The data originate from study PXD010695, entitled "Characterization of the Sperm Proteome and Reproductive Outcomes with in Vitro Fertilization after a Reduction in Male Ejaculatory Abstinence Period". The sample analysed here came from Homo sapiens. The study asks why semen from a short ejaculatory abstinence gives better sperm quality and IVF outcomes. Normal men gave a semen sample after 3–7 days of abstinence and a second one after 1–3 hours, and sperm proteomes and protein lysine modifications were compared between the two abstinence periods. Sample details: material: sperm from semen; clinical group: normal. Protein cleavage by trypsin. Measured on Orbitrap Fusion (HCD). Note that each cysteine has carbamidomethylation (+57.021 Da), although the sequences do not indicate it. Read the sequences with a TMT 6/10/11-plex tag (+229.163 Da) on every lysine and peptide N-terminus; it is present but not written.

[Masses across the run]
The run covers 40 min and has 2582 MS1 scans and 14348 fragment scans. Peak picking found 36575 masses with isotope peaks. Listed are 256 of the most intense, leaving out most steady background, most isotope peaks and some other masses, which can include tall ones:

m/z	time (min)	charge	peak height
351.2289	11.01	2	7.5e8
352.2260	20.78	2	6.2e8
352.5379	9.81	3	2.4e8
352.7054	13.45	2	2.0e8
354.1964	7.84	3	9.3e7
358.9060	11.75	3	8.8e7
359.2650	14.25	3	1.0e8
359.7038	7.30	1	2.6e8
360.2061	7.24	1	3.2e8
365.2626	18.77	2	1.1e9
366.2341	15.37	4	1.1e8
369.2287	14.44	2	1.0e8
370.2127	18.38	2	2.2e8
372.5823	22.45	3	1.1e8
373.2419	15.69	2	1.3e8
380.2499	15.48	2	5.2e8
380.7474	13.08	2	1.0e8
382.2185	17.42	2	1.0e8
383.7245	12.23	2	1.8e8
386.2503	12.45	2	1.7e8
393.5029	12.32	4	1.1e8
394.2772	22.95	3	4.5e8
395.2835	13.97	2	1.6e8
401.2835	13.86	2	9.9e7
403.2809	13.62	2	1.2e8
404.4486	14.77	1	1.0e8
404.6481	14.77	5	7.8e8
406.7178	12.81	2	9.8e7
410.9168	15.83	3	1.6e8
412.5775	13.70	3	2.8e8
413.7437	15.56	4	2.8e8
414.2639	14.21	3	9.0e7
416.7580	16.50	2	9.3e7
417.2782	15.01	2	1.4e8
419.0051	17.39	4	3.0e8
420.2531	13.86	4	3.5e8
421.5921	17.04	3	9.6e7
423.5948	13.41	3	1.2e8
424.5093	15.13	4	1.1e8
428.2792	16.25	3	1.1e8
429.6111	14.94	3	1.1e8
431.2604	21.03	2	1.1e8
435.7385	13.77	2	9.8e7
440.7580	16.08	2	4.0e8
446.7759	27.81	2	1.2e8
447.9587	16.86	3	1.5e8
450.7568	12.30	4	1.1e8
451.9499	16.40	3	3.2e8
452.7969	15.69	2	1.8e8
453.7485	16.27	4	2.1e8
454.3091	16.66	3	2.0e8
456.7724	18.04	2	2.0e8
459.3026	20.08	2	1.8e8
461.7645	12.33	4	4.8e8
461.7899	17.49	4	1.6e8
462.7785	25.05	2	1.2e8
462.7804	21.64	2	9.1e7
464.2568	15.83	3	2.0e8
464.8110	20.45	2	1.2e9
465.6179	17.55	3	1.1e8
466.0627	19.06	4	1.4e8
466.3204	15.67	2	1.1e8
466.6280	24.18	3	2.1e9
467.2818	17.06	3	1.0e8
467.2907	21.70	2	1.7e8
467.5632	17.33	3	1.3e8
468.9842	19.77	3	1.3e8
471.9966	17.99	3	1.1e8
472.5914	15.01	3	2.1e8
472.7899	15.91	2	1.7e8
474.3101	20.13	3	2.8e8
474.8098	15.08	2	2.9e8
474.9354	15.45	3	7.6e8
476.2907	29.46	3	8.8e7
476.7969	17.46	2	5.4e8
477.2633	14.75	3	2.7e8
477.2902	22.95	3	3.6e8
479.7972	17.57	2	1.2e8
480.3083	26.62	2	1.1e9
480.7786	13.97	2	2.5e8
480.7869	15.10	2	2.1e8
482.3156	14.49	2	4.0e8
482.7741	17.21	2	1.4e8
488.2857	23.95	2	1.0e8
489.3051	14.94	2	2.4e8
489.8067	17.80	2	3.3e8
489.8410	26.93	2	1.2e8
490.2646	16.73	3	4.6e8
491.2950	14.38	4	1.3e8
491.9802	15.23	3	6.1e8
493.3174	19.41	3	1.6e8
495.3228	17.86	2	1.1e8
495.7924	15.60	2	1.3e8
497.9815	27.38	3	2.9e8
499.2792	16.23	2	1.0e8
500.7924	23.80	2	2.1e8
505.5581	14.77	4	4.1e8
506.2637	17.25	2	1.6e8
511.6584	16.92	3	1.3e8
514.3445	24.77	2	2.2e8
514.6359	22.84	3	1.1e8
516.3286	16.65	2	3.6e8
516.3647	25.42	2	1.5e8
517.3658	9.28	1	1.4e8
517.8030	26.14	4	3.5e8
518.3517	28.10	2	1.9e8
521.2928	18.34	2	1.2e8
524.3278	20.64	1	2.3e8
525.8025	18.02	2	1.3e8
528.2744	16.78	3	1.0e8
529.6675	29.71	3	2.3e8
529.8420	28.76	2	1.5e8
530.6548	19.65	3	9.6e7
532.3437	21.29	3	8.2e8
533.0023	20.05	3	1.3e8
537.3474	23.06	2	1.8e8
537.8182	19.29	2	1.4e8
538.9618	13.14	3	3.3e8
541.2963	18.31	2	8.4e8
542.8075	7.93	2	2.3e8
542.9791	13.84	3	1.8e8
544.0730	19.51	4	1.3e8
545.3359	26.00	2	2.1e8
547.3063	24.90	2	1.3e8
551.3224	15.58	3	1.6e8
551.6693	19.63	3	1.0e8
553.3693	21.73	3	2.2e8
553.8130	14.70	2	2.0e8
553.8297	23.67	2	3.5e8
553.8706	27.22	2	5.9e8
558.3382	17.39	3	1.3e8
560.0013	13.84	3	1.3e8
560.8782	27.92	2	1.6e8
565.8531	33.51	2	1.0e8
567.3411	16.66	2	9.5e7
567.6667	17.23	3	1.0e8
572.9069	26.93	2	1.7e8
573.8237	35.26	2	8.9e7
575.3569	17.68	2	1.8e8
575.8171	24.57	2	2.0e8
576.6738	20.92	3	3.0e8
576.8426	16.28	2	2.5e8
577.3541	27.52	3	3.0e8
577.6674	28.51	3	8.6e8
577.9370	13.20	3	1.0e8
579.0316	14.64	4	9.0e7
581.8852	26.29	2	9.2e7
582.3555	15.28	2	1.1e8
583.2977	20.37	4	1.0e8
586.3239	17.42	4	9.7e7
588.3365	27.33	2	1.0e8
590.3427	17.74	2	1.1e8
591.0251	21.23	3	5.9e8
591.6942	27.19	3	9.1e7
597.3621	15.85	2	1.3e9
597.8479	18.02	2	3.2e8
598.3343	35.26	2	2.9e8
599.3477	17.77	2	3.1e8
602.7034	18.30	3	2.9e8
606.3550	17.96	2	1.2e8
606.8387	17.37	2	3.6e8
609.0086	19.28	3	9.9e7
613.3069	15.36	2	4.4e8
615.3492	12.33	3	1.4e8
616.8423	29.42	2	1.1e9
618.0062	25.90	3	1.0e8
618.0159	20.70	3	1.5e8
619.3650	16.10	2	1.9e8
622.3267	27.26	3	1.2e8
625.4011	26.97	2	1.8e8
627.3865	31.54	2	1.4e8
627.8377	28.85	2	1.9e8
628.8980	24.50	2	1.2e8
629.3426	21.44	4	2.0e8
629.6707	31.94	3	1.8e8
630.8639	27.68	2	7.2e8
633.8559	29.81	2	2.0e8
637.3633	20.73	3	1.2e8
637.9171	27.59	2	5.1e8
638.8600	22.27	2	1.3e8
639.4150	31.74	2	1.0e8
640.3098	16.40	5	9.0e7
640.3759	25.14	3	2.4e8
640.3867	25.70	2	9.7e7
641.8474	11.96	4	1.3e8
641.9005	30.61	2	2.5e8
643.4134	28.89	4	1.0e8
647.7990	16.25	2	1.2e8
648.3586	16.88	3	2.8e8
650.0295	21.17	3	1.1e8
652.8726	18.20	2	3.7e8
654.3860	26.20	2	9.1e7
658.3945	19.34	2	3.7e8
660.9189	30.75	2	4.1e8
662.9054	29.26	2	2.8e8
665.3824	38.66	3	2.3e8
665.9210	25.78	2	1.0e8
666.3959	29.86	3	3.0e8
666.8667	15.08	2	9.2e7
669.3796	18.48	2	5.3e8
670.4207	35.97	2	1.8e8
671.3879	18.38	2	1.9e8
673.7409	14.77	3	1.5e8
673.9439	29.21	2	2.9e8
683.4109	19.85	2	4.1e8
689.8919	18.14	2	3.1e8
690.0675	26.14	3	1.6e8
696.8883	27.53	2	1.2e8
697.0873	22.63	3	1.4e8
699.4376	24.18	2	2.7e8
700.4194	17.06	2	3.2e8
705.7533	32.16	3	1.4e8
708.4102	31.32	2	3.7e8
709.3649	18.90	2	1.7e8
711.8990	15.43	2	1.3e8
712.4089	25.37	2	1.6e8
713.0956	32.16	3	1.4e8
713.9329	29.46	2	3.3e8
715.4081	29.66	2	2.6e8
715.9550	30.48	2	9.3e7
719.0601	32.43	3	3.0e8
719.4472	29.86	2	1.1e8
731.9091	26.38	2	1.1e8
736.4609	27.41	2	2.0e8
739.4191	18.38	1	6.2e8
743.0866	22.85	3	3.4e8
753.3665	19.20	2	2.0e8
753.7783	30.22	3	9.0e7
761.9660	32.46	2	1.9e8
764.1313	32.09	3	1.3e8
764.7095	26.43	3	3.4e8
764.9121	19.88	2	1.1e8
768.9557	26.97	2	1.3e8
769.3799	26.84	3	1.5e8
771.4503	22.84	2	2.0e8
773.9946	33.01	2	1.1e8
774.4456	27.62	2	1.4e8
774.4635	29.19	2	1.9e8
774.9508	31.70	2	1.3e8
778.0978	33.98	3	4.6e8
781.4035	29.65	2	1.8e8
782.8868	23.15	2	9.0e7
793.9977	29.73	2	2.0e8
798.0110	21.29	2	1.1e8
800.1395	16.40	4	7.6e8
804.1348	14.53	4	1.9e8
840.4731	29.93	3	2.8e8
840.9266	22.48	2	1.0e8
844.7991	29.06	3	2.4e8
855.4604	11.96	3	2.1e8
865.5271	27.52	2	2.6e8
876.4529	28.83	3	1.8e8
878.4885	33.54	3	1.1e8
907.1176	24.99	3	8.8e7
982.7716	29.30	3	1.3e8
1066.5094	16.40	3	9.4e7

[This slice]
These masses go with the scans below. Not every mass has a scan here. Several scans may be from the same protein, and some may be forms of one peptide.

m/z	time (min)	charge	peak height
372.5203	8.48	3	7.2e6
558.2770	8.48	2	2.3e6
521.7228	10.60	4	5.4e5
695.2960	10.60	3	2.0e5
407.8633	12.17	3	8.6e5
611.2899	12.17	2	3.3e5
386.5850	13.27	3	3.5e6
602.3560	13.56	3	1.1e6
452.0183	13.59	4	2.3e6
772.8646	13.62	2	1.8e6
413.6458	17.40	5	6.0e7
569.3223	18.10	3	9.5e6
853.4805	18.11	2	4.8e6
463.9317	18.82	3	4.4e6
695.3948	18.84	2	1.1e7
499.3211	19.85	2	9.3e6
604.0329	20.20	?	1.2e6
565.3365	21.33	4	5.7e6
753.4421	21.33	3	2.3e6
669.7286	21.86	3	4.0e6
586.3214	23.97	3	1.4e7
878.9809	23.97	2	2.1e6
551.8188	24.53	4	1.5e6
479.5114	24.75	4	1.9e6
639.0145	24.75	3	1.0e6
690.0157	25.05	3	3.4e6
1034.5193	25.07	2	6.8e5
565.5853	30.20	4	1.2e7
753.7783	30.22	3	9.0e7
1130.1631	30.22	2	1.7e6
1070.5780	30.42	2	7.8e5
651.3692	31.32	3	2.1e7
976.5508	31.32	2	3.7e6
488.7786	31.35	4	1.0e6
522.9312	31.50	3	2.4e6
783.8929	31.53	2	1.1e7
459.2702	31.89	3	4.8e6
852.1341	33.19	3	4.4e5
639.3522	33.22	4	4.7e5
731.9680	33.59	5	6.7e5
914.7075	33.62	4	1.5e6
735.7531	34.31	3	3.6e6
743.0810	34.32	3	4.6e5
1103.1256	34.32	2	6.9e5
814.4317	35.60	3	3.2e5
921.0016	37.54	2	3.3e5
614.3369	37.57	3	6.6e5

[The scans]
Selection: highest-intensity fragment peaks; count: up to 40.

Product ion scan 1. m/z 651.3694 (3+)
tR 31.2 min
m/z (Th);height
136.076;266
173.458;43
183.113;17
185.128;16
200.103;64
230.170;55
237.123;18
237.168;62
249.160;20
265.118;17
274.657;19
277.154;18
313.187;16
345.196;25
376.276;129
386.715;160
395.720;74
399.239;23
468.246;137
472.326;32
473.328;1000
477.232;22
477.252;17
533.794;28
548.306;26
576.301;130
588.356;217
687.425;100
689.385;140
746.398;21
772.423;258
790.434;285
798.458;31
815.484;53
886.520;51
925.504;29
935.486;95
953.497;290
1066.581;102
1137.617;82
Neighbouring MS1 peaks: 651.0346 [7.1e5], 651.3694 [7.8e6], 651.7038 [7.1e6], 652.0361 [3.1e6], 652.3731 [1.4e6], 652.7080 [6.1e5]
Rank 1: SCVITYLAQVDPK
Estimated confidence: almost certain
Fragment matches: 136.076 imm(Y), 185.128 int. LA, 200.103 int. AQ, 230.170 intact tag, 237.123 int. TY-28, 237.168 y2^2, 249.160 int. YL-28, 265.118 int. TY, 277.154 int. YL, 313.187 int. LAQ, 376.276 y1, 399.239 y5-18^2, 473.328 y2, 477.232 b2, 548.306 a3, 576.301 b3, 588.356 y3, 687.425 y4, 689.385 b4, 772.423 b5-18, 790.434 b5, 798.458 y5-17, 815.484 y5, 886.520 y6, 925.504 a6, 935.486 b6-18, 953.497 b6, 1066.581 b7, 1137.617 b8

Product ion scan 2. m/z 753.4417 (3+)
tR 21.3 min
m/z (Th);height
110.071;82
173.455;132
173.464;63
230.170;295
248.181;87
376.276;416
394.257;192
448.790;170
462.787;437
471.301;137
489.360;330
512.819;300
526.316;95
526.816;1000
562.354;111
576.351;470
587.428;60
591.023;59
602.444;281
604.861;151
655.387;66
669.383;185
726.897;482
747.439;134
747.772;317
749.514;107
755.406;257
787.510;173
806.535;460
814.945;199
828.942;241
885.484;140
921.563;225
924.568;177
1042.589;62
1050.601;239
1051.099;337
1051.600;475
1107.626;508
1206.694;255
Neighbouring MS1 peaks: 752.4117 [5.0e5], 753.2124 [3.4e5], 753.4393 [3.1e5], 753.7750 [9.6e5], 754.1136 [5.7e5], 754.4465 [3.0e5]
Rank 1: KAEHQVGEDGFLLK
Estimated confidence: almost certain
Fragment matches: 110.071 imm(H), 230.170 intact tag, 376.276 y1, 394.257 b3^2, 462.787 b4^2, 489.360 y2, 526.816 b5^2, 576.351 b6^2, 587.428 b1, 602.444 y3, 604.861 b7^2, 669.383 b8^2, 726.897 b9^2, 747.439 parent-18^3, 747.772 parent-17^3, 749.514 y4, 755.406 b10^2, 787.510 b3, 806.535 y5, 828.942 b11^2, 885.484 b12^2, 921.563 y6, 924.568 b4, 1050.601 y7, 1107.626 y8, 1206.694 y9

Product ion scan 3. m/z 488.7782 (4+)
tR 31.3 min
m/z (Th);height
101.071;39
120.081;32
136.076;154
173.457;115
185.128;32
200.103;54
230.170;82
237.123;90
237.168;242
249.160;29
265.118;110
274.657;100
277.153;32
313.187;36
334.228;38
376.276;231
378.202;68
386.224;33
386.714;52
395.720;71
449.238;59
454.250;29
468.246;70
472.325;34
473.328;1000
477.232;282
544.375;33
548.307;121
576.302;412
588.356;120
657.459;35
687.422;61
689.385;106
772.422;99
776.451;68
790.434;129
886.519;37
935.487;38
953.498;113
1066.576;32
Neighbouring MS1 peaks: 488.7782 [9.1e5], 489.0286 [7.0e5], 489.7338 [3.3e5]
The same neutral mass as scan 1, at another charge and at about the same time. Recurring here: scan 1's b6, b7, y1, y2, y2^2, y3, y4 and y6.
Rank 1: SCVITYLAQVDPK
Estimated confidence: almost certain
Fragment matches: 101.071 imm(Q), 136.076 imm(Y), 185.128 int. LA, 200.103 int. AQ, 230.170 intact tag, 237.123 int. TY-28, 237.168 y2^2, 249.160 int. YL-28, 265.118 int. TY, 277.153 int. YL, 313.187 int. LAQ, 376.276 y1, 378.202 int. ITY, 449.238 a2, 473.328 y2, 477.232 b2, 548.307 a3, 576.302 b3, 588.356 y3, 687.422 y4, 689.385 b4, 772.422 b5-18, 790.434 b5, 886.519 y6, 935.487 b6-18, 953.498 b6, 1066.576 b7

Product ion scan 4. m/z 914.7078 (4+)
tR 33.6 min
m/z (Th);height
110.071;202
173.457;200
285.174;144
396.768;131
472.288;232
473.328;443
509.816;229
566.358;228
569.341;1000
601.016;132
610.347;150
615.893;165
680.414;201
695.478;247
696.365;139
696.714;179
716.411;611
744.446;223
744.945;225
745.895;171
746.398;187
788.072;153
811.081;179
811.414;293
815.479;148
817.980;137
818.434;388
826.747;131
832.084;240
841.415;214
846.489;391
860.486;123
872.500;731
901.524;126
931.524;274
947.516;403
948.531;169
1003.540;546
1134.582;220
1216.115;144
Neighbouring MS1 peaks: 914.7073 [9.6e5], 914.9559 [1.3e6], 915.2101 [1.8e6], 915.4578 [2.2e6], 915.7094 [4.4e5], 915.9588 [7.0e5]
Rank 1: RVPLPPELVEQFGHMQCNCMMGVFPPISR
Estimated confidence: almost certain
Fragment matches: 110.071 imm(H), 285.174 y5^2, 396.768 b5^2, 472.288 y4, 509.816 b7^2, 566.358 b8^2, 569.341 y5, 610.347 b14^3, 615.893 b9^2, 680.414 b10^2, 695.478 b4, 696.714 b16^3, 716.411 y6, 744.446 b11^2, 744.945 b11^2 M+1, 788.072 b18^3, 815.479 y7, 817.980 b12^2, 841.415 b19^3, 846.489 b13^2, 872.500 y8, 1003.540 y9, 1134.582 y10

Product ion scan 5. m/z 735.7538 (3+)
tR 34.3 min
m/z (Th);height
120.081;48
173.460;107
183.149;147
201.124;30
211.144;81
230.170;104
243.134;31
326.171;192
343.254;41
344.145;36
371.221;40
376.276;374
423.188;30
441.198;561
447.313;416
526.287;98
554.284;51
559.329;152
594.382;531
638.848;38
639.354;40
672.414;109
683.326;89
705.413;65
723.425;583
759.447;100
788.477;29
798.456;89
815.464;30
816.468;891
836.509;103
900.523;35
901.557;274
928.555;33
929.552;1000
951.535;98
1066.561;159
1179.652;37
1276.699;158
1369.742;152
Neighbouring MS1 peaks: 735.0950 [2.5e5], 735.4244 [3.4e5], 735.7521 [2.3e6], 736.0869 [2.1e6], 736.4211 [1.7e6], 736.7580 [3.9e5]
Rank 1: LSEISGIPLDDIEFAK
Estimated confidence: almost certain
Fragment matches: 120.081 imm(F), 183.149 int. IP-28, 201.124 int. IS, 211.144 int. IP, 230.170 intact tag, 243.134 int. EI, 326.171 int. PLD, 343.254 b1, 344.145 int. LDD, 376.276 y1, 441.198 int. PLDD, 447.313 y2, 554.284 int. PLDDI, 559.329 b3, 594.382 y3, 638.848 y9^2, 639.354 y9^2 M+1, 672.414 b4, 683.326 int. PLDDIE, 705.413 y4-18, 723.425 y4, 759.447 b5, 788.477 a6, 798.456 b6-18, 816.468 b6, 836.509 y5, 901.557 a7, 929.552 b7, 951.535 y6, 1066.561 y7, 1179.652 y8, 1276.699 y9, 1369.742 b11

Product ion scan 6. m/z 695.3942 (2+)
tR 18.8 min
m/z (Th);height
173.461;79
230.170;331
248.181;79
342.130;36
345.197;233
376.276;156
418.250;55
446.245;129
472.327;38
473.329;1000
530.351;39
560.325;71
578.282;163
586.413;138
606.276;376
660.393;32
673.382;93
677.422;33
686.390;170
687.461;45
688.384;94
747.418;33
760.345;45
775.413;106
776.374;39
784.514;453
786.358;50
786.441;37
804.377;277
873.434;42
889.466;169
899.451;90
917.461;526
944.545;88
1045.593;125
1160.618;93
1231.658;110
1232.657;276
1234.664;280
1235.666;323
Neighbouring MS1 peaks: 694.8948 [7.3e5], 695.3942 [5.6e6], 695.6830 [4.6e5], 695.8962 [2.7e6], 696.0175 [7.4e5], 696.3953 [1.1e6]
Rank 1: DTCPTLPK
Estimated confidence: almost certain
Fragment matches: 230.170 intact tag, 345.197 b1, 376.276 y1, 418.250 a2, 446.245 b2, 473.329 y2, 578.282 a3, 586.413 y3, 606.276 b3, 686.390 parent-18^2, 687.461 y4, 784.514 y5, 786.358 b5-18, 804.377 b5, 889.466 a6, 899.451 b6-18, 917.461 b6, 944.545 y6, 1045.593 y7

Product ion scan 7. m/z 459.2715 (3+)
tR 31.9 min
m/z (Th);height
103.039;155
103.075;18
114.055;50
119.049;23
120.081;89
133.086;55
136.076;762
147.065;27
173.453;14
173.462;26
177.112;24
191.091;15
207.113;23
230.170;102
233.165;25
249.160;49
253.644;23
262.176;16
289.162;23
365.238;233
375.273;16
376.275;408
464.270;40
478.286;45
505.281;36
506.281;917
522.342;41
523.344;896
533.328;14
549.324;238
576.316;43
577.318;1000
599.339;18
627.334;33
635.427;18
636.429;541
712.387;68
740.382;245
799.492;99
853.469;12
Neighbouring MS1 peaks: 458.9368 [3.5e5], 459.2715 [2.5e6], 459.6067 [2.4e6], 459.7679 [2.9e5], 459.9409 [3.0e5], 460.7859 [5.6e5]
Rank 1: SYPYLFK
Estimated confidence: highly likely
Fragment matches: 120.081 imm(F), 136.076 imm(Y), 230.170 intact tag, 262.176 y2^2, 376.275 y1, 523.344 y2, 549.324 a3, 577.318 b3, 636.429 y3, 712.387 a4, 740.382 b4, 799.492 y4, 853.469 b5

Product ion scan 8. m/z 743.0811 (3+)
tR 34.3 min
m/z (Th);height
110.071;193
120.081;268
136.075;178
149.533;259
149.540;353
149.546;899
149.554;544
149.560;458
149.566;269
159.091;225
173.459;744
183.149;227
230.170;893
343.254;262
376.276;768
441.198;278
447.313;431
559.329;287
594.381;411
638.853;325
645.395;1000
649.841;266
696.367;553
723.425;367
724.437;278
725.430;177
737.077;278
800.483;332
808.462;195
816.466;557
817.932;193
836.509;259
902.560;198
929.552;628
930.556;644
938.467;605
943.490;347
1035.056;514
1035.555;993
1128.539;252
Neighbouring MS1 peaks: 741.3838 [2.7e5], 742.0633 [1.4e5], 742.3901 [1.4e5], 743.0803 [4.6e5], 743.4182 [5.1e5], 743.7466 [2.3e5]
Compared with scan 5, this peptide measures about 21.98 Da heavier. The peaks in common include that scan's b3, b6, b7, y1, y2, y3, y4 and y5. Moved by the same mass, divided by the ion's charge: that scan's y9^2 to 649.841.
Rank 1: LSEISGIPLDDIEFAK and a sodium ion in place of a proton (+21.982 Da), position not fixed by the fragments
Estimated confidence: highly likely
Fragment matches: 120.081 imm(F), 230.170 intact tag, 343.254 b1, 376.276 y1, 447.313 y2, 559.329 b3, 594.381 y3, 649.841 y9^2, 723.425 y4, 737.077 parent-18^3, 816.466 b6, 836.509 y5, 929.552 b7, 930.556 b7 M+1

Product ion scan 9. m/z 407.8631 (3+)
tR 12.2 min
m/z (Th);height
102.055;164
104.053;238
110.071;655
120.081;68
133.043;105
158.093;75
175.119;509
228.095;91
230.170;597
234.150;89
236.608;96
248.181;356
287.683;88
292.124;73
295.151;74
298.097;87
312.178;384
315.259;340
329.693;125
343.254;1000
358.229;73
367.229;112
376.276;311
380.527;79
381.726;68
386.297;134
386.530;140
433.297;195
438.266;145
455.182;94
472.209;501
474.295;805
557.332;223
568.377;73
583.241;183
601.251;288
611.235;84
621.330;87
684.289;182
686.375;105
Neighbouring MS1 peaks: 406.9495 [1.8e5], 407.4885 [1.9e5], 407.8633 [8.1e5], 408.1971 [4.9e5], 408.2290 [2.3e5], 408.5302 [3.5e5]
Rank 1: IMM[Oxidation]ECHR
Estimated confidence: almost certain
Fragment matches: 102.055 imm(E), 104.053 imm(M), 110.071 imm(H), 133.043 imm(C(cam)), 158.093 y1-17, 175.119 y1, 228.095 y3-17^2, 230.170 intact tag, 236.608 y3^2, 292.124 y4-18^2, 295.151 y2-17, 298.097 int. CH, 312.178 y2, 315.259 a1, 343.254 b1, 386.530 parent-64^3, 455.182 y3-17, 472.209 y3, 474.295 b2, 557.332 b3-64, 583.241 y4-18, 601.251 y4, 621.330 b3, 684.289 y5-64, 686.375 b4-64

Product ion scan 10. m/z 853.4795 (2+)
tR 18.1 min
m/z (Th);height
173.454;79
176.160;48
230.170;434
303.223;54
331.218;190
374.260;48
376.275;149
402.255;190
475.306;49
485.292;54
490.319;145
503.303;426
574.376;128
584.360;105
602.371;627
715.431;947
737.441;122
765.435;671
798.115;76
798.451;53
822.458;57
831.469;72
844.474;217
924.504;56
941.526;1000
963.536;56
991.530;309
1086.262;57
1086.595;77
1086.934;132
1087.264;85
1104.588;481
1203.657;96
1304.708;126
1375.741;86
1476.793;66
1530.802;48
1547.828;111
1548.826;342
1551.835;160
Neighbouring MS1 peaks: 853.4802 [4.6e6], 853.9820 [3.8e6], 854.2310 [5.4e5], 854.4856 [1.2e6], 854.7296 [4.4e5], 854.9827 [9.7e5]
Rank 1: TATVYPEPQNK
Estimated confidence: almost certain
Fragment matches: 230.170 intact tag, 303.223 a1, 331.218 b1, 374.260 a2, 376.275 y1, 402.255 b2, 475.306 a3, 485.292 b3-18, 490.319 y2, 503.303 b3, 574.376 a4, 584.360 b4-18, 602.371 b4, 715.431 y4, 737.441 a5, 765.435 b5, 844.474 y5, 924.504 y6-17, 941.526 y6, 963.536 a7, 991.530 b7, 1104.588 y7, 1203.657 y8, 1304.708 y9, 1375.741 y10

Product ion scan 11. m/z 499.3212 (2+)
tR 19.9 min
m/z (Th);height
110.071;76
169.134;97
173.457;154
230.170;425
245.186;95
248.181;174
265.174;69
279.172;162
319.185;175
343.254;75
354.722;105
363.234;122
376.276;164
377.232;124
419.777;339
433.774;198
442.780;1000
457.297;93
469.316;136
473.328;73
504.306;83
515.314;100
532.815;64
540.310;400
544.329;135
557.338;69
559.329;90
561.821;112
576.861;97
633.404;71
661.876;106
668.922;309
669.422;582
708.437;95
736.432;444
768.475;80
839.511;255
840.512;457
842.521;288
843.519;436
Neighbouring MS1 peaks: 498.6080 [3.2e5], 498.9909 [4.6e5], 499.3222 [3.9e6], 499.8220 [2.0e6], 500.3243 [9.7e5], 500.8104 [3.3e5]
Rank 1: no reliable match

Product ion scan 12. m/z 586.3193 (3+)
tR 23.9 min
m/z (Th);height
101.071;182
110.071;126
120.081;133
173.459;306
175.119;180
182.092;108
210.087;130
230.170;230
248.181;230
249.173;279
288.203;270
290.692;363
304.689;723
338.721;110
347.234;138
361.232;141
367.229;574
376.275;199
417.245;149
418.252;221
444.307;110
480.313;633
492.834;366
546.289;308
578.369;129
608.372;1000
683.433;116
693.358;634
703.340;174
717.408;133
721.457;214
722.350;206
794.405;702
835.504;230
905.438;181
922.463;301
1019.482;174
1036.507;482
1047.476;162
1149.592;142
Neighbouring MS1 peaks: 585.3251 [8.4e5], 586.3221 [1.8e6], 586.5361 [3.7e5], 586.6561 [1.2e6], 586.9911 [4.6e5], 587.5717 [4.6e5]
Rank 1: HLQINQTFEELR
Estimated confidence: highly likely
Fragment matches: 101.071 imm(Q), 110.071 imm(H), 120.081 imm(F), 175.119 y1, 230.170 intact tag, 288.203 y2, 304.689 b3^2, 361.232 b4^2, 367.229 b1, 417.245 y3, 418.252 b5^2, 480.313 b2, 546.289 y4, 608.372 b3, 693.358 y5, 721.457 b4, 794.405 y6, 835.504 b5, 905.438 y7-17, 922.463 y7, 1019.482 y8-17, 1036.507 y8, 1149.592 y9

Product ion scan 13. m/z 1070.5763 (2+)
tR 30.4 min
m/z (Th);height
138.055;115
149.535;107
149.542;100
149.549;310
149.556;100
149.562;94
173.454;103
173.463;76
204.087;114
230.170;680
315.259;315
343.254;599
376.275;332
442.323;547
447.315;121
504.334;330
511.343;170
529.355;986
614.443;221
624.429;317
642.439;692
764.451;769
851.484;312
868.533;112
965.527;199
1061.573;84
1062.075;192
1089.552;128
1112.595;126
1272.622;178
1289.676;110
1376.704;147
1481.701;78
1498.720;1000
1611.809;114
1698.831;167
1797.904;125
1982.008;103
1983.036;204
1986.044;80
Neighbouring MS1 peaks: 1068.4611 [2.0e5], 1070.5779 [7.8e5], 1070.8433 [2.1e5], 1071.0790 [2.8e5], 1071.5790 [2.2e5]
Rank 1: IVSLPECFNSPYGAK
Estimated confidence: almost certain
Fragment matches: 230.170 intact tag, 315.259 a1, 343.254 b1, 376.275 y1, 442.323 b2, 447.315 y2, 504.334 y3, 511.343 b3-18, 529.355 b3, 614.443 a4, 624.429 b4-18, 642.439 b4, 764.451 y5, 851.484 y6, 868.533 b6, 965.527 y7, 1061.573 parent-18^2, 1062.075 parent-17^2, 1112.595 y8, 1272.622 y9, 1289.676 b9, 1376.704 b10, 1481.701 y11-17, 1498.720 y11, 1611.809 y12, 1698.831 y13, 1797.904 y14

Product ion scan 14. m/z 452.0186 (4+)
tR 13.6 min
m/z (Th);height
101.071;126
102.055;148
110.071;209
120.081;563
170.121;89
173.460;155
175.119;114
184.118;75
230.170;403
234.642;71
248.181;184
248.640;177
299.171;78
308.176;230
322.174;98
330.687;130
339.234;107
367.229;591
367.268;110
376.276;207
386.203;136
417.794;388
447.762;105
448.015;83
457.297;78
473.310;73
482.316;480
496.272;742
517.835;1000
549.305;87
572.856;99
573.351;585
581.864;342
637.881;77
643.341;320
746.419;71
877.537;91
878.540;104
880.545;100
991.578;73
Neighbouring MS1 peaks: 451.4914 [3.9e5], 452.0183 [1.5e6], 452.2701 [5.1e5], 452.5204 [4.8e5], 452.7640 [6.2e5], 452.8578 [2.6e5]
Rank 1: HEFQAETKK
Estimated confidence: almost certain
Fragment matches: 101.071 imm(Q), 102.055 imm(E), 110.071 imm(H), 120.081 imm(F), 184.118 b1^2, 230.170 intact tag, 248.640 b2^2, 322.174 b3^2, 339.234 a1, 367.229 b1, 367.268 y2^2, 376.276 y1, 386.203 b4^2, 417.794 y3^2, 447.762 parent-17^4, 448.015 parent-17^4 M+1, 473.310 y4-18^2, 482.316 y4^2, 496.272 b2, 517.835 y5^2, 572.856 y6-18^2, 573.351 y6-17^2, 581.864 y6^2, 643.341 b3

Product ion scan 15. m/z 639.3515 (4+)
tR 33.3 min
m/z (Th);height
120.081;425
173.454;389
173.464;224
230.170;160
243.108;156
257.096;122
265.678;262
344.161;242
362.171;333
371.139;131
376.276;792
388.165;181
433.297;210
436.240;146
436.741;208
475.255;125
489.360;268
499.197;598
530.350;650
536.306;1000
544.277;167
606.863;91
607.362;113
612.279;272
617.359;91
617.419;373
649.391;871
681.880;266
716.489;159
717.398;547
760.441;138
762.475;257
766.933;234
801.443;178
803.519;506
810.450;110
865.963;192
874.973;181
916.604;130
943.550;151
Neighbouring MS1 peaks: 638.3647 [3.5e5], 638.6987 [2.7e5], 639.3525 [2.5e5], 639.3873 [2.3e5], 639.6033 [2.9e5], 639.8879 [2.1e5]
Rank 1: KLCLMEEAVSEFEPGK
Estimated confidence: almost certain
Fragment matches: 120.081 imm(F), 230.170 intact tag, 265.678 y3^2, 376.276 y1, 433.297 y2, 530.350 y3, 617.359 b6^2, 681.880 b7^2, 717.398 b8^2, 766.933 b9^2, 801.443 b10-18^2, 810.450 b10^2, 865.963 b11-18^2, 874.973 b11^2

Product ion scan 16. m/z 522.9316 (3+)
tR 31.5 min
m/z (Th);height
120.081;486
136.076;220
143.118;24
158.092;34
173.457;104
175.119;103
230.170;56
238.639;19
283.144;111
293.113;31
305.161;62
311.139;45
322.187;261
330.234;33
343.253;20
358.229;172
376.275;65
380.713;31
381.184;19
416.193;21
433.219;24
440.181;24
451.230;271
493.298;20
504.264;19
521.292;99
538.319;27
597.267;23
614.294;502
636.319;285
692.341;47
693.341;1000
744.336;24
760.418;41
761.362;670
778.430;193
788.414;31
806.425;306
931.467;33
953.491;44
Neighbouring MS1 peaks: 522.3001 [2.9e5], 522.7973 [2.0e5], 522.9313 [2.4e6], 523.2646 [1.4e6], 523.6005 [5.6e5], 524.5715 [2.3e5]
Rank 1: QYDGIFYEFR
Estimated confidence: almost certain
Fragment matches: 120.081 imm(F), 136.076 imm(Y), 158.092 y1-17, 175.119 y1, 230.170 intact tag, 283.144 int. FY-28, 293.113 int. YE, 305.161 y2-17, 311.139 int. FY, 322.187 y2, 330.234 a1, 358.229 b1, 381.184 y5^2, 433.219 y3-18, 440.181 int. FYE, 451.230 y3, 493.298 a2, 504.264 b2-17, 521.292 b2, 597.267 y4-17, 614.294 y4, 636.319 b3, 693.341 b4, 744.336 y5-17, 761.362 y5, 778.430 a5, 788.414 b5-18, 806.425 b5, 931.467 y7, 953.491 b6

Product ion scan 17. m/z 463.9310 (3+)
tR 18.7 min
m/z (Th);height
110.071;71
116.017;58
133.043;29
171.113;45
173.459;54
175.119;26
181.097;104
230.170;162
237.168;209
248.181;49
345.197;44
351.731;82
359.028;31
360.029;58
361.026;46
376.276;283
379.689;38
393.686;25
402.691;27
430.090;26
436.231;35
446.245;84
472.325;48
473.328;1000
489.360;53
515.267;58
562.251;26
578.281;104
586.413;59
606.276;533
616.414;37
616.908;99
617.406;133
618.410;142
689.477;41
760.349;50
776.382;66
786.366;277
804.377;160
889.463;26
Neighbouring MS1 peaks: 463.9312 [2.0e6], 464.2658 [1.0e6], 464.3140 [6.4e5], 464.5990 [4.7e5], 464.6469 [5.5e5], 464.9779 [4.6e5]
Same neutral mass as scan 6, at another charge and at about the same time. Recurring here: scan 6's b1, b2, b3, b5, y1, y2 and y3.
Rank 1: DTCPTLPK
Estimated confidence: almost certain
Fragment matches: 133.043 imm(C(cam)), 230.170 intact tag, 237.168 y2^2, 345.197 b1, 376.276 y1, 446.245 b2, 473.328 y2, 578.281 a3, 586.413 y3, 606.276 b3, 776.382 a5, 786.366 b5-18, 804.377 b5

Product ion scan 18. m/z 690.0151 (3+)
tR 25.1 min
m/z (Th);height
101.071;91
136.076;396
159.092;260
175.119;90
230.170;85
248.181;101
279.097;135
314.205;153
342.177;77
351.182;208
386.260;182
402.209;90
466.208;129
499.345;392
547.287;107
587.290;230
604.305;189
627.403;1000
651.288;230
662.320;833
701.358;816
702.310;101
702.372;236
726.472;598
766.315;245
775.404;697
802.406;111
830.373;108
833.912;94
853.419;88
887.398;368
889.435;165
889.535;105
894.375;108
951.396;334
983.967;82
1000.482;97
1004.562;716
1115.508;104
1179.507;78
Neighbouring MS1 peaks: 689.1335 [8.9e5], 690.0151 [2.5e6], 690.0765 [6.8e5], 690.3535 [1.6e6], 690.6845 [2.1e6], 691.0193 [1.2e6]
Rank 1: GVIQVYDLGQDGQGM[Oxidation]SR
Estimated confidence: almost certain
Fragment matches: 101.071 imm(Q), 136.076 imm(Y), 175.119 y1, 230.170 intact tag, 279.097 int. YD, 386.260 b2, 402.209 y4-64, 466.208 y4, 499.345 b3, 587.290 y6-64, 627.403 b4, 651.288 y6, 726.472 b5, 766.315 y7, 830.373 y8-64, 887.398 y9-64, 889.535 b6, 894.375 y8, 951.396 y9, 1000.482 y10-64, 1004.562 b7, 1115.508 y11-64, 1179.507 y11

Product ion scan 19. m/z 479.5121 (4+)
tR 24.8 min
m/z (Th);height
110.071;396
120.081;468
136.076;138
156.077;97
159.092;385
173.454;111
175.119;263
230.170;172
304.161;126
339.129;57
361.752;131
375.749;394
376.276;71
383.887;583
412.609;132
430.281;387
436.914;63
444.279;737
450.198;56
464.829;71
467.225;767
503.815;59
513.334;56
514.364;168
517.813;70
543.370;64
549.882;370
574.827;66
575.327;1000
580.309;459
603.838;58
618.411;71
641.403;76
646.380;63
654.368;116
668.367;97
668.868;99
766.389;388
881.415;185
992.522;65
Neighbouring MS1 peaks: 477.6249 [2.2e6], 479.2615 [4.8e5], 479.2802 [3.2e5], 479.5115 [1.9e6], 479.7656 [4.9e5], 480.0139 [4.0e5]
Rank 1: YKHFDWLYER
Estimated confidence: almost certain
Fragment matches: 110.071 imm(H), 120.081 imm(F), 136.076 imm(Y), 159.092 imm(W), 175.119 y1, 230.170 intact tag, 304.161 y2, 375.749 b2^2, 383.887 b5^3, 444.279 b3^2, 450.198 y3-17, 467.225 y3, 517.813 b4^2, 575.327 b5^2, 580.309 y4, 668.367 b6^2, 668.868 b6^2 M+1, 766.389 y5, 881.415 y6

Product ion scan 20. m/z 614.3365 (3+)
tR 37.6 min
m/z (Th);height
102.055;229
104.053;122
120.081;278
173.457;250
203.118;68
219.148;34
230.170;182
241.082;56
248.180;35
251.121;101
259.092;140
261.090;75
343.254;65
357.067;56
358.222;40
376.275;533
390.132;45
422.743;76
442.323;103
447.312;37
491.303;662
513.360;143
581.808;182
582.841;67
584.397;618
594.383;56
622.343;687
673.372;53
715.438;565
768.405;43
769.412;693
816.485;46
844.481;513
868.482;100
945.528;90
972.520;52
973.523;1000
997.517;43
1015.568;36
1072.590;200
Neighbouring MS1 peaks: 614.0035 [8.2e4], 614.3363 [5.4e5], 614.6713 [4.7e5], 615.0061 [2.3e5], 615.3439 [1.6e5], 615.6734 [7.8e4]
Rank 1: LVAAMEEVFMDK
Estimated confidence: almost certain
Fragment matches: 102.055 imm(E), 104.053 imm(M), 120.081 imm(F), 230.170 intact tag, 241.082 int. EE-18, 259.092 int. EE, 261.090 int. ME, 343.254 b1, 376.275 y1, 390.132 int. MEE, 442.323 b2, 491.303 y2, 513.360 b3, 584.397 b4, 622.343 y3, 715.438 b5, 769.412 y4, 816.485 a6, 844.481 b6, 868.482 y5, 945.528 a7, 973.523 b7, 997.517 y6, 1072.590 b8

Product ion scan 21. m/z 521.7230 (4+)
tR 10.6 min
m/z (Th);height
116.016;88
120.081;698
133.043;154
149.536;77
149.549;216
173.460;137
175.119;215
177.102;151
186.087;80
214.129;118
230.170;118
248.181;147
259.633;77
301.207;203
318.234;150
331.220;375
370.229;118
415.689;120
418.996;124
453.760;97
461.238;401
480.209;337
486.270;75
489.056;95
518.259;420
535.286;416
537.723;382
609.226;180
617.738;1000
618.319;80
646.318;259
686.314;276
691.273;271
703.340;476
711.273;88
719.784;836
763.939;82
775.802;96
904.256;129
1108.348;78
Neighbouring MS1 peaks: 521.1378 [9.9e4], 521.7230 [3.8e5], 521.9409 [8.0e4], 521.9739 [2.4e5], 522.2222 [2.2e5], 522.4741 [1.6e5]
Rank 1: ACGQGFCDECSHDRR
Estimated confidence: almost certain
Fragment matches: 120.081 imm(F), 133.043 imm(C(cam)), 175.119 y1, 186.087 int. GQ, 230.170 intact tag, 301.207 b1, 331.220 y2, 415.689 y6^2, 461.238 b2, 480.209 y7^2, 518.259 b3, 537.723 y8^2, 609.226 y9-17^2, 617.738 y9^2, 618.319 a4, 646.318 b4, 686.314 b5-17, 691.273 y10^2, 703.340 b5, 711.273 y11-17^2, 719.784 y11^2

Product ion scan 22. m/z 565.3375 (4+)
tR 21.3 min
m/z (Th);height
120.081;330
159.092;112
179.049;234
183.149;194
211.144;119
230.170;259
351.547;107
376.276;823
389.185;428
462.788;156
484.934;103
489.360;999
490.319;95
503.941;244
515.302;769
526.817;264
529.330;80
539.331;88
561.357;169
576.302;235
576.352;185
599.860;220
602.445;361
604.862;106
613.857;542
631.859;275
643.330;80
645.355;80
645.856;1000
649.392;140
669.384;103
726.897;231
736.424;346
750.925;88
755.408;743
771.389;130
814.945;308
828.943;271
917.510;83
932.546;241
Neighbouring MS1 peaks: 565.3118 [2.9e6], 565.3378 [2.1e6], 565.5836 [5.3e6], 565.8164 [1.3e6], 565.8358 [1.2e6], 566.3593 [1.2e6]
Same neutral mass as scan 2, in a different charge state and at about the same time. Recurring here: that scan's b7^2, b8^2, b9^2, b10^2, b11^2, y1, y2 and y3.
Rank 1: KAEHQVGEDGFLLK
Estimated confidence: highly likely
Fragment matches: 120.081 imm(F), 230.170 intact tag, 351.547 b5^3, 376.276 y1, 462.788 b4^2, 484.934 b9^3, 489.360 y2, 503.941 b10^3, 526.817 b5^2, 576.352 b6^2, 602.445 y3, 604.862 b7^2, 669.384 b8^2, 726.897 b9^2, 755.408 b10^2, 828.943 b11^2

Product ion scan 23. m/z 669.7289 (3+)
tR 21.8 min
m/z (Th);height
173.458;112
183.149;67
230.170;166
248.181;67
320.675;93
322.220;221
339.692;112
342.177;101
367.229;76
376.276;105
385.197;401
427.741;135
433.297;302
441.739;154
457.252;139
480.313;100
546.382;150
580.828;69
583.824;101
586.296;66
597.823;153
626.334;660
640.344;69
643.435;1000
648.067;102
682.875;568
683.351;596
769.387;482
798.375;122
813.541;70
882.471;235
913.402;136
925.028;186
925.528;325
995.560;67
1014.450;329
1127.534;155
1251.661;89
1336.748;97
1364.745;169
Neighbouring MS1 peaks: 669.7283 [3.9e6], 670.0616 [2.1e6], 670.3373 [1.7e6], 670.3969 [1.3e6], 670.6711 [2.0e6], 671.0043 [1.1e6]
Rank 1: KLCSSCGLPLGK
Estimated confidence: almost certain
Fragment matches: 230.170 intact tag, 322.220 y4^2, 376.276 y1, 433.297 y2, 546.382 y3, 597.823 b6^2, 626.334 b7^2, 643.435 y4, 682.875 b8^2, 813.541 y6, 1251.661 b7, 1336.748 a8, 1364.745 b8
Looks chimeric with: HLCEILTDDPEGGPAR (3+), giving 457.252 y5, 480.313 b2, 586.296 y6, 640.344 b3, 683.351 y7, 769.387 b4, 798.375 y8, 882.471 b5, 913.402 y9, 995.560 b6, 1014.450 y10, 1127.534 y11

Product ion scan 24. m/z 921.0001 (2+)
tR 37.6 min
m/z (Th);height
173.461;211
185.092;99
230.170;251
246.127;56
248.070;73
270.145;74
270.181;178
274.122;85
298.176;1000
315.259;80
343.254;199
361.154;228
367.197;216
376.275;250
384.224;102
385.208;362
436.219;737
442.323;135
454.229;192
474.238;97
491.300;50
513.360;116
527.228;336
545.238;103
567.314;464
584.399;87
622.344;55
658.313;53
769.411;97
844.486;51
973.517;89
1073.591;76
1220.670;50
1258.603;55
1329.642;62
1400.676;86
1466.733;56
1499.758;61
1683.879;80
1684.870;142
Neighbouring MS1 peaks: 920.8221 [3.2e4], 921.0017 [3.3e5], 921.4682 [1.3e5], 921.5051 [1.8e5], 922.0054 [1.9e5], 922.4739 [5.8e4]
Same neutral mass as scan 20, at another charge and at about the same time. The peaks in common include scan 20's b3, b4, b6, b7, y1, y2, y3 and y4.
Rank 1: LVAAMEEVFMDK
Estimated confidence: almost certain
Fragment matches: 230.170 intact tag, 315.259 a1, 343.254 b1, 376.275 y1, 442.323 b2, 491.300 y2, 513.360 b3, 584.399 b4, 622.344 y3, 769.411 y4, 844.486 b6, 973.517 b7

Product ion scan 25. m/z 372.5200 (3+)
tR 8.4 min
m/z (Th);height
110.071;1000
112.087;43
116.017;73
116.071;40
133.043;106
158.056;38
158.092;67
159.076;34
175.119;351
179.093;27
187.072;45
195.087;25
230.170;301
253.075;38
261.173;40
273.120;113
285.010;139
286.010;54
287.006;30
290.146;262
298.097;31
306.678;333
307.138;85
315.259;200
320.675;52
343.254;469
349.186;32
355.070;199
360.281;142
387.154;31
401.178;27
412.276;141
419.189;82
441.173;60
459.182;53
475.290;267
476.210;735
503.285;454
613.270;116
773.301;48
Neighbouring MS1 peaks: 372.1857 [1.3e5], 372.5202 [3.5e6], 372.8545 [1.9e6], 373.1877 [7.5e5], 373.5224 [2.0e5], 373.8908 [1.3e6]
Rank 1: LCHGEDR
Estimated confidence: almost certain
Fragment matches: 110.071 imm(H), 112.087 imm(R-17), 133.043 imm(C(cam)), 158.092 y1-17, 159.076 int. GE-28, 175.119 y1, 187.072 int. GE, 195.087 int. HG, 230.170 intact tag, 273.120 y2-17, 290.146 y2, 298.097 int. CH, 307.138 y5^2, 315.259 a1, 320.675 b3^2, 343.254 b1, 349.186 b4^2, 387.154 y6^2, 401.178 y3-18, 419.189 y3, 459.182 y4-17, 475.290 a2, 476.210 y4, 503.285 b2, 613.270 y5, 773.301 y6

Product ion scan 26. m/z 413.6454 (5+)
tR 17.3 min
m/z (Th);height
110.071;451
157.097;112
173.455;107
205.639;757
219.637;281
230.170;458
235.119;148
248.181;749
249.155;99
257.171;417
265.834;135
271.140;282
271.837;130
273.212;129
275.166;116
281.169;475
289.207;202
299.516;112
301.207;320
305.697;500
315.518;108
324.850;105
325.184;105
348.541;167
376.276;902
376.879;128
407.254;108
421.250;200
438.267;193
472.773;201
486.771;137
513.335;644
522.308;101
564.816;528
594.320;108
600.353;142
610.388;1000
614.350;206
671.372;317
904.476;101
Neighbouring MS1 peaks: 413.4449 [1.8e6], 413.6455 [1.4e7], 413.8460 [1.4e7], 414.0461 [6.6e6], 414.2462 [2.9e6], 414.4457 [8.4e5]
Rank 1: unknown

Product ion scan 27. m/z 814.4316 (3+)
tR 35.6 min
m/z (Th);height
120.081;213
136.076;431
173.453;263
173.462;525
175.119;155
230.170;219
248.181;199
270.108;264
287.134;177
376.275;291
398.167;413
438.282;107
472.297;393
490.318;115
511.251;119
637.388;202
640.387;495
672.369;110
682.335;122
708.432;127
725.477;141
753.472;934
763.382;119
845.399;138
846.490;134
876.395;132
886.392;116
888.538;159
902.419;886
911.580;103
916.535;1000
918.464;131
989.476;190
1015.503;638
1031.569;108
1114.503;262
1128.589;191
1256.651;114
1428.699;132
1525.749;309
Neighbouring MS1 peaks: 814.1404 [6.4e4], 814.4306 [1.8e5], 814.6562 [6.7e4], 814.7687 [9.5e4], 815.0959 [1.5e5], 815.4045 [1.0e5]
Rank 1: EIPALYPGDQLLGYCSLFR
Estimated confidence: almost certain
Fragment matches: 120.081 imm(F), 136.076 imm(Y), 175.119 y1, 230.170 intact tag, 270.108 int. PGD, 398.167 int. PGDQ, 472.297 b2, 511.251 int. PGDQL, 640.387 b4, 682.335 y5, 725.477 a5, 753.472 b5, 763.382 y13^2, 845.399 y6, 888.538 a6, 902.419 y7, 916.535 b6, 1015.503 y8, 1128.589 y9, 1256.651 y10, 1428.699 y12, 1525.749 y13

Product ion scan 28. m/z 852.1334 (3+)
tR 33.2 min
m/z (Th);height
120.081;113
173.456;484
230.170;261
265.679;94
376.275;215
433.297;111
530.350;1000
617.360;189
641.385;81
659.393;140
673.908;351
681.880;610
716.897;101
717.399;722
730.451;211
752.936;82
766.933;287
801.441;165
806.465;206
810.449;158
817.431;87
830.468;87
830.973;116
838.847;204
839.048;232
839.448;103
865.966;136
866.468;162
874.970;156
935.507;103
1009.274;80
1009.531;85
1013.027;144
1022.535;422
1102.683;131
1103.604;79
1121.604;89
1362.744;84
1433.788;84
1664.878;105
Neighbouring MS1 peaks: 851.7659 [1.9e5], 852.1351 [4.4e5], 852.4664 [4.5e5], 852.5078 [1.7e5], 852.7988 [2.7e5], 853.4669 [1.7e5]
The same neutral mass as scan 15, at another charge and at about the same time. Shared peaks include scan 15's b8^2, b9^2, b10^2, b11^2, y1, y2, y3 and y3^2.
Rank 1: KLCLMEEAVSEFEPGK
Estimated confidence: almost certain
Fragment matches: 120.081 imm(F), 230.170 intact tag, 265.679 y3^2, 376.275 y1, 433.297 y2, 530.350 y3, 617.360 b6^2, 641.385 y4-18, 659.393 y4, 681.880 b7^2, 717.399 b8^2, 766.933 b9^2, 801.441 b10-18^2, 806.465 y5, 810.449 b10^2, 865.966 b11-18^2, 866.468 b11-18^2 M+1, 874.970 b11^2, 935.507 y6, 1013.027 b13^2, 1022.535 y7, 1103.604 y8-18, 1121.604 y8, 1362.744 b7, 1433.788 b8

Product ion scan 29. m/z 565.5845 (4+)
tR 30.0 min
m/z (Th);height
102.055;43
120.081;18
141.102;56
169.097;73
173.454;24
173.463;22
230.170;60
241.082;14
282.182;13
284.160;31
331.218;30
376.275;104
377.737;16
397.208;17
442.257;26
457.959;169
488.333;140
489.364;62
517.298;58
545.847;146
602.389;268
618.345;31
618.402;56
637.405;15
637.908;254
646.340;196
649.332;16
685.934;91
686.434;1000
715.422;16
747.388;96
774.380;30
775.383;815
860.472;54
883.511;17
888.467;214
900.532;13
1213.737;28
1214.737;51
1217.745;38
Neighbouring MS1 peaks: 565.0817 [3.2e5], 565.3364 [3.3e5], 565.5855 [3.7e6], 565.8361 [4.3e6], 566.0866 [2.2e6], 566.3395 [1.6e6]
Rank 1: TWEEIPALDKELK
Estimated confidence: almost certain
Fragment matches: 102.055 imm(E), 141.102 int. PA-28, 169.097 int. PA, 230.170 intact tag, 282.182 int. IPA, 331.218 b1, 376.275 y1, 397.208 int. PALD, 457.959 y8^3, 488.333 y4^2, 489.364 y2, 517.298 b2, 545.847 y5^2, 602.389 y6^2, 618.345 a3, 618.402 y3, 637.908 y7^2, 646.340 b3, 686.434 y8^2, 715.422 int. LDKE, 747.388 a4, 775.383 b4, 860.472 a5, 883.511 int. PALDKE, 888.467 b5

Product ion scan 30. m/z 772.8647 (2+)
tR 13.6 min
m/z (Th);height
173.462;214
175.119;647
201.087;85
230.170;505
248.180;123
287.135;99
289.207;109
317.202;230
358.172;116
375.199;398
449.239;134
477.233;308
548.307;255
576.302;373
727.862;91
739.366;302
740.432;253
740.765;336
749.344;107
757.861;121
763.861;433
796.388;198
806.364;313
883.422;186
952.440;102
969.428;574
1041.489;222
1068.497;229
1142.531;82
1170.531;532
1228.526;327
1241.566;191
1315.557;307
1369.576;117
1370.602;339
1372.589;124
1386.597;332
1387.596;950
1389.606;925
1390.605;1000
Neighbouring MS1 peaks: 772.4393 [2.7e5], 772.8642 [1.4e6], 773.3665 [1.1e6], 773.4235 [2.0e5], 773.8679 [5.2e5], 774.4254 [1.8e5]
Rank 1: SCVYGSSAEAER
Estimated confidence: almost certain
Fragment matches: 175.119 y1, 201.087 int. AE, 230.170 intact tag, 287.135 y2-17, 289.207 a1, 317.202 b1, 358.172 y3-17, 375.199 y3, 449.239 a2, 477.233 b2, 548.307 a3, 576.302 b3, 739.366 b4, 749.344 y7, 763.861 parent-18^2, 796.388 b5, 806.364 y8, 883.422 b6, 952.440 b7-18, 969.428 y9, 1041.489 b8, 1068.497 y10, 1142.531 a9, 1170.531 b9, 1228.526 y11, 1241.566 b10, 1370.602 b11

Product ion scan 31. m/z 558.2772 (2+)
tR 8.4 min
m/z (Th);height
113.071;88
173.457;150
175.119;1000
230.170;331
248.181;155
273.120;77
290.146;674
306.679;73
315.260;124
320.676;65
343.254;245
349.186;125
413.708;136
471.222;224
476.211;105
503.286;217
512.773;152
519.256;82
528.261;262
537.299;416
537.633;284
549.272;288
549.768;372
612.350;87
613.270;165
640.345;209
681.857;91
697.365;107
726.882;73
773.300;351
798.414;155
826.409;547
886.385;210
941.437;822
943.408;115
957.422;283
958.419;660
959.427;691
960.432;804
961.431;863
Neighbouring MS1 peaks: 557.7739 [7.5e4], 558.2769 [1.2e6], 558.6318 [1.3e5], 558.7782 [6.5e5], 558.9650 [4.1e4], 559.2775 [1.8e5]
Same neutral mass as scan 25, at another charge and at about the same time. The peaks in common include scan 25's b1, b2, b4^2, y1, y2, y4, y5 and y6.
Rank 1: LCHGEDR
Estimated confidence: almost certain
Fragment matches: 175.119 y1, 230.170 intact tag, 273.120 y2-17, 290.146 y2, 315.260 a1, 343.254 b1, 349.186 b4^2, 413.708 b5^2, 471.222 b6^2, 476.211 y4, 503.286 b2, 549.272 parent-18^2, 549.768 parent-17^2, 612.350 a3, 613.270 y5, 640.345 b3, 697.365 b4, 773.300 y6, 798.414 a5, 826.409 b5, 941.437 b6

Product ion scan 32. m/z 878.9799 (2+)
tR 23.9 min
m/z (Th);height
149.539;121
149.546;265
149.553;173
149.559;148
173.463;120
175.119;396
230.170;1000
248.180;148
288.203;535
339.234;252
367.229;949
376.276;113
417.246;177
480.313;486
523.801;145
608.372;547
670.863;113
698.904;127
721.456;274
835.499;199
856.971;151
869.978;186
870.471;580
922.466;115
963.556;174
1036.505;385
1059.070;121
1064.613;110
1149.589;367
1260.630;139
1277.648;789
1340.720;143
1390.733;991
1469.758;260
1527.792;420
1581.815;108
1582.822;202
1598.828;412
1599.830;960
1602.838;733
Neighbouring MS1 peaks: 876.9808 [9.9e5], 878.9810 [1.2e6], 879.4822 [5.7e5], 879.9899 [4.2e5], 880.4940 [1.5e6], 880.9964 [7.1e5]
The same neutral mass as scan 12, in a different charge state and at about the same time. The peaks in common include scan 12's b4, b5, y1, y2, y3, y7, y8 and y9.
Rank 1: HLQINQTFEELR
Estimated confidence: almost certain
Fragment matches: 175.119 y1, 230.170 intact tag, 288.203 y2, 339.234 a1, 367.229 b1, 417.246 y3, 480.313 b2, 523.801 b7-18^2, 608.372 b3, 670.863 b9^2, 721.456 b4, 835.499 b5, 869.978 parent-18^2, 870.471 parent-17^2, 922.466 y7, 963.556 b6, 1036.505 y8, 1064.613 b7, 1149.589 y9, 1260.630 y10-17, 1277.648 y10, 1340.720 b9, 1390.733 y11, 1469.758 b10

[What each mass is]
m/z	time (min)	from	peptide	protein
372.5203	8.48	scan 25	LCHGEDR	SPMIP10
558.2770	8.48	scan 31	LCHGEDR	SPMIP10
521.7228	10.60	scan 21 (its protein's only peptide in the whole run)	ACGQGFCDECSHDRR	ZFYVE1 (rests on one peptide)
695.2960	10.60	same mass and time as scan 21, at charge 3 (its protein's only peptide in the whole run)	ACGQGFCDECSHDRR	ZFYVE1 (rests on one peptide)
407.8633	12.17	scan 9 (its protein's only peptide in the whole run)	IMM[Oxidation]ECHR	C6orf163 (rests on one peptide)
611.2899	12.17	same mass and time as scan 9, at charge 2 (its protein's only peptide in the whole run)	IMM[Oxidation]ECHR	C6orf163 (rests on one peptide)
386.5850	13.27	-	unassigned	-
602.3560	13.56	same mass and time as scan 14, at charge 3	HEFQAETKK	TRAP1
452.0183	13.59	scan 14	HEFQAETKK	TRAP1
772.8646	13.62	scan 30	SCVYGSSAEAER	SPATA31C2 (or a close relative)
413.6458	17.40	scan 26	unassigned	-
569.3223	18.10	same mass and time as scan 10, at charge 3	TATVYPEPQNK	ME1
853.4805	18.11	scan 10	TATVYPEPQNK	ME1
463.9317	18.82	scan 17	DTCPTLPK	SPMIP10
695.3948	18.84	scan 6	DTCPTLPK	SPMIP10
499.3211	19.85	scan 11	unassigned	-
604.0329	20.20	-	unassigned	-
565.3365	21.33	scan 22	KAEHQVGEDGFLLK	STAT5B (or a close relative)
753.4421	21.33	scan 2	KAEHQVGEDGFLLK	STAT5B (or a close relative)
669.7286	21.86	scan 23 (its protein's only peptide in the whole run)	KLCSSCGLPLGK	LIMCH1 (rests on one peptide)
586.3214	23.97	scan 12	HLQINQTFEELR	STAT5B (or a close relative)
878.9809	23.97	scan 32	HLQINQTFEELR	STAT5B (or a close relative)
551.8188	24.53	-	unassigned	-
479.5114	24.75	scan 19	YKHFDWLYER	SNX9
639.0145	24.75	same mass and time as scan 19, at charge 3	YKHFDWLYER	SNX9
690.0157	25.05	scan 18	GVIQVYDLGQDGQGM[Oxidation]SR	NUP155
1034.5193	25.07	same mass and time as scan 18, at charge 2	GVIQVYDLGQDGQGM[Oxidation]SR	NUP155
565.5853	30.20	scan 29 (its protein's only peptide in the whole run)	TWEEIPALDKELK	malE (rests on one peptide)
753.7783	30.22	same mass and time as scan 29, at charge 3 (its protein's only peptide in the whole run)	TWEEIPALDKELK	malE (rests on one peptide)
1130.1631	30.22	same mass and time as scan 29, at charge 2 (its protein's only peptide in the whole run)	TWEEIPALDKELK	malE (rests on one peptide)
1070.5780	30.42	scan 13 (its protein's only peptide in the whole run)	IVSLPECFNSPYGAK	NIT2 (rests on one peptide)
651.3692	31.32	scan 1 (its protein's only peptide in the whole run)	SCVITYLAQVDPK	STARD10 (rests on one peptide)
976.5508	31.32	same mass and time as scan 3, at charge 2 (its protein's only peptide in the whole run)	SCVITYLAQVDPK	STARD10 (rests on one peptide)
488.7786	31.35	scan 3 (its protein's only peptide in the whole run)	SCVITYLAQVDPK	STARD10 (rests on one peptide)
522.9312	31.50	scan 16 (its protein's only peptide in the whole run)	QYDGIFYEFR	NIPSNAP3A (rests on one peptide)
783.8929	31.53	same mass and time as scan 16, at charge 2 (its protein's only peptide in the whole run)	QYDGIFYEFR	NIPSNAP3A (rests on one peptide)
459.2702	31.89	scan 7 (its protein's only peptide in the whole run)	SYPYLFK	SMG1 (rests on one peptide)
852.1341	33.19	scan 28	KLCLMEEAVSEFEPGK	SPATA31C2
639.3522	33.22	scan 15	KLCLMEEAVSEFEPGK	SPATA31C2
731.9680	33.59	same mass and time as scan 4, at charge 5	RVPLPPELVEQFGHMQCNCMMGVFPPISR	NUP155
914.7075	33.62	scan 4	RVPLPPELVEQFGHMQCNCMMGVFPPISR	NUP155
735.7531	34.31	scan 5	LSEISGIPLDDIEFAK	USP47
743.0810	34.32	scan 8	LSEISGIPLDDIEFAK with a sodium ion in place of a proton (+21.982 Da) (unlocalised)	USP47
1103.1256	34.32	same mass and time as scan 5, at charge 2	LSEISGIPLDDIEFAK	USP47
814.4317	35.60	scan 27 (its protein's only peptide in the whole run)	EIPALYPGDQLLGYCSLFR	VWA5B2 (rests on one peptide)
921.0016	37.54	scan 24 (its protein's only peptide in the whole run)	LVAAMEEVFMDK	VCPIP1 (rests on one peptide)
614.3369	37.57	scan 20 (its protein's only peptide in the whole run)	LVAAMEEVFMDK	VCPIP1 (rests on one peptide)

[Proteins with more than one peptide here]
- Scans 2, 12, 22 and 32: 2 peptides of Signal transducer and activator of transcription 5B (STAT5B, P51692). These scans cover residues 71-84 and 141-152 of its 787 residues. Each could also come from a close relative.
- Scans 4 and 18: 2 peptides of Nuclear pore complex protein Nup155 (NUP155, O75694). These scans cover residues 86-114 and 298-314 of its 1391 residues.
- Scans 6, 17, 25 and 31: 2 peptides of Sperm-associated microtubule inner protein 10 (SPMIP10, Q6ZNM6). These scans cover residues 6-13 and 89-95 of its 134 residues.
- Scans 15, 28 and 30: 2 peptides of Spermatogenesis-associated protein 31C2 (SPATA31C2, B4DYI2). These scans cover residues 848-863 and 1043-1054 of its 1134 residues. 1 of the peptides could also come from a close relative.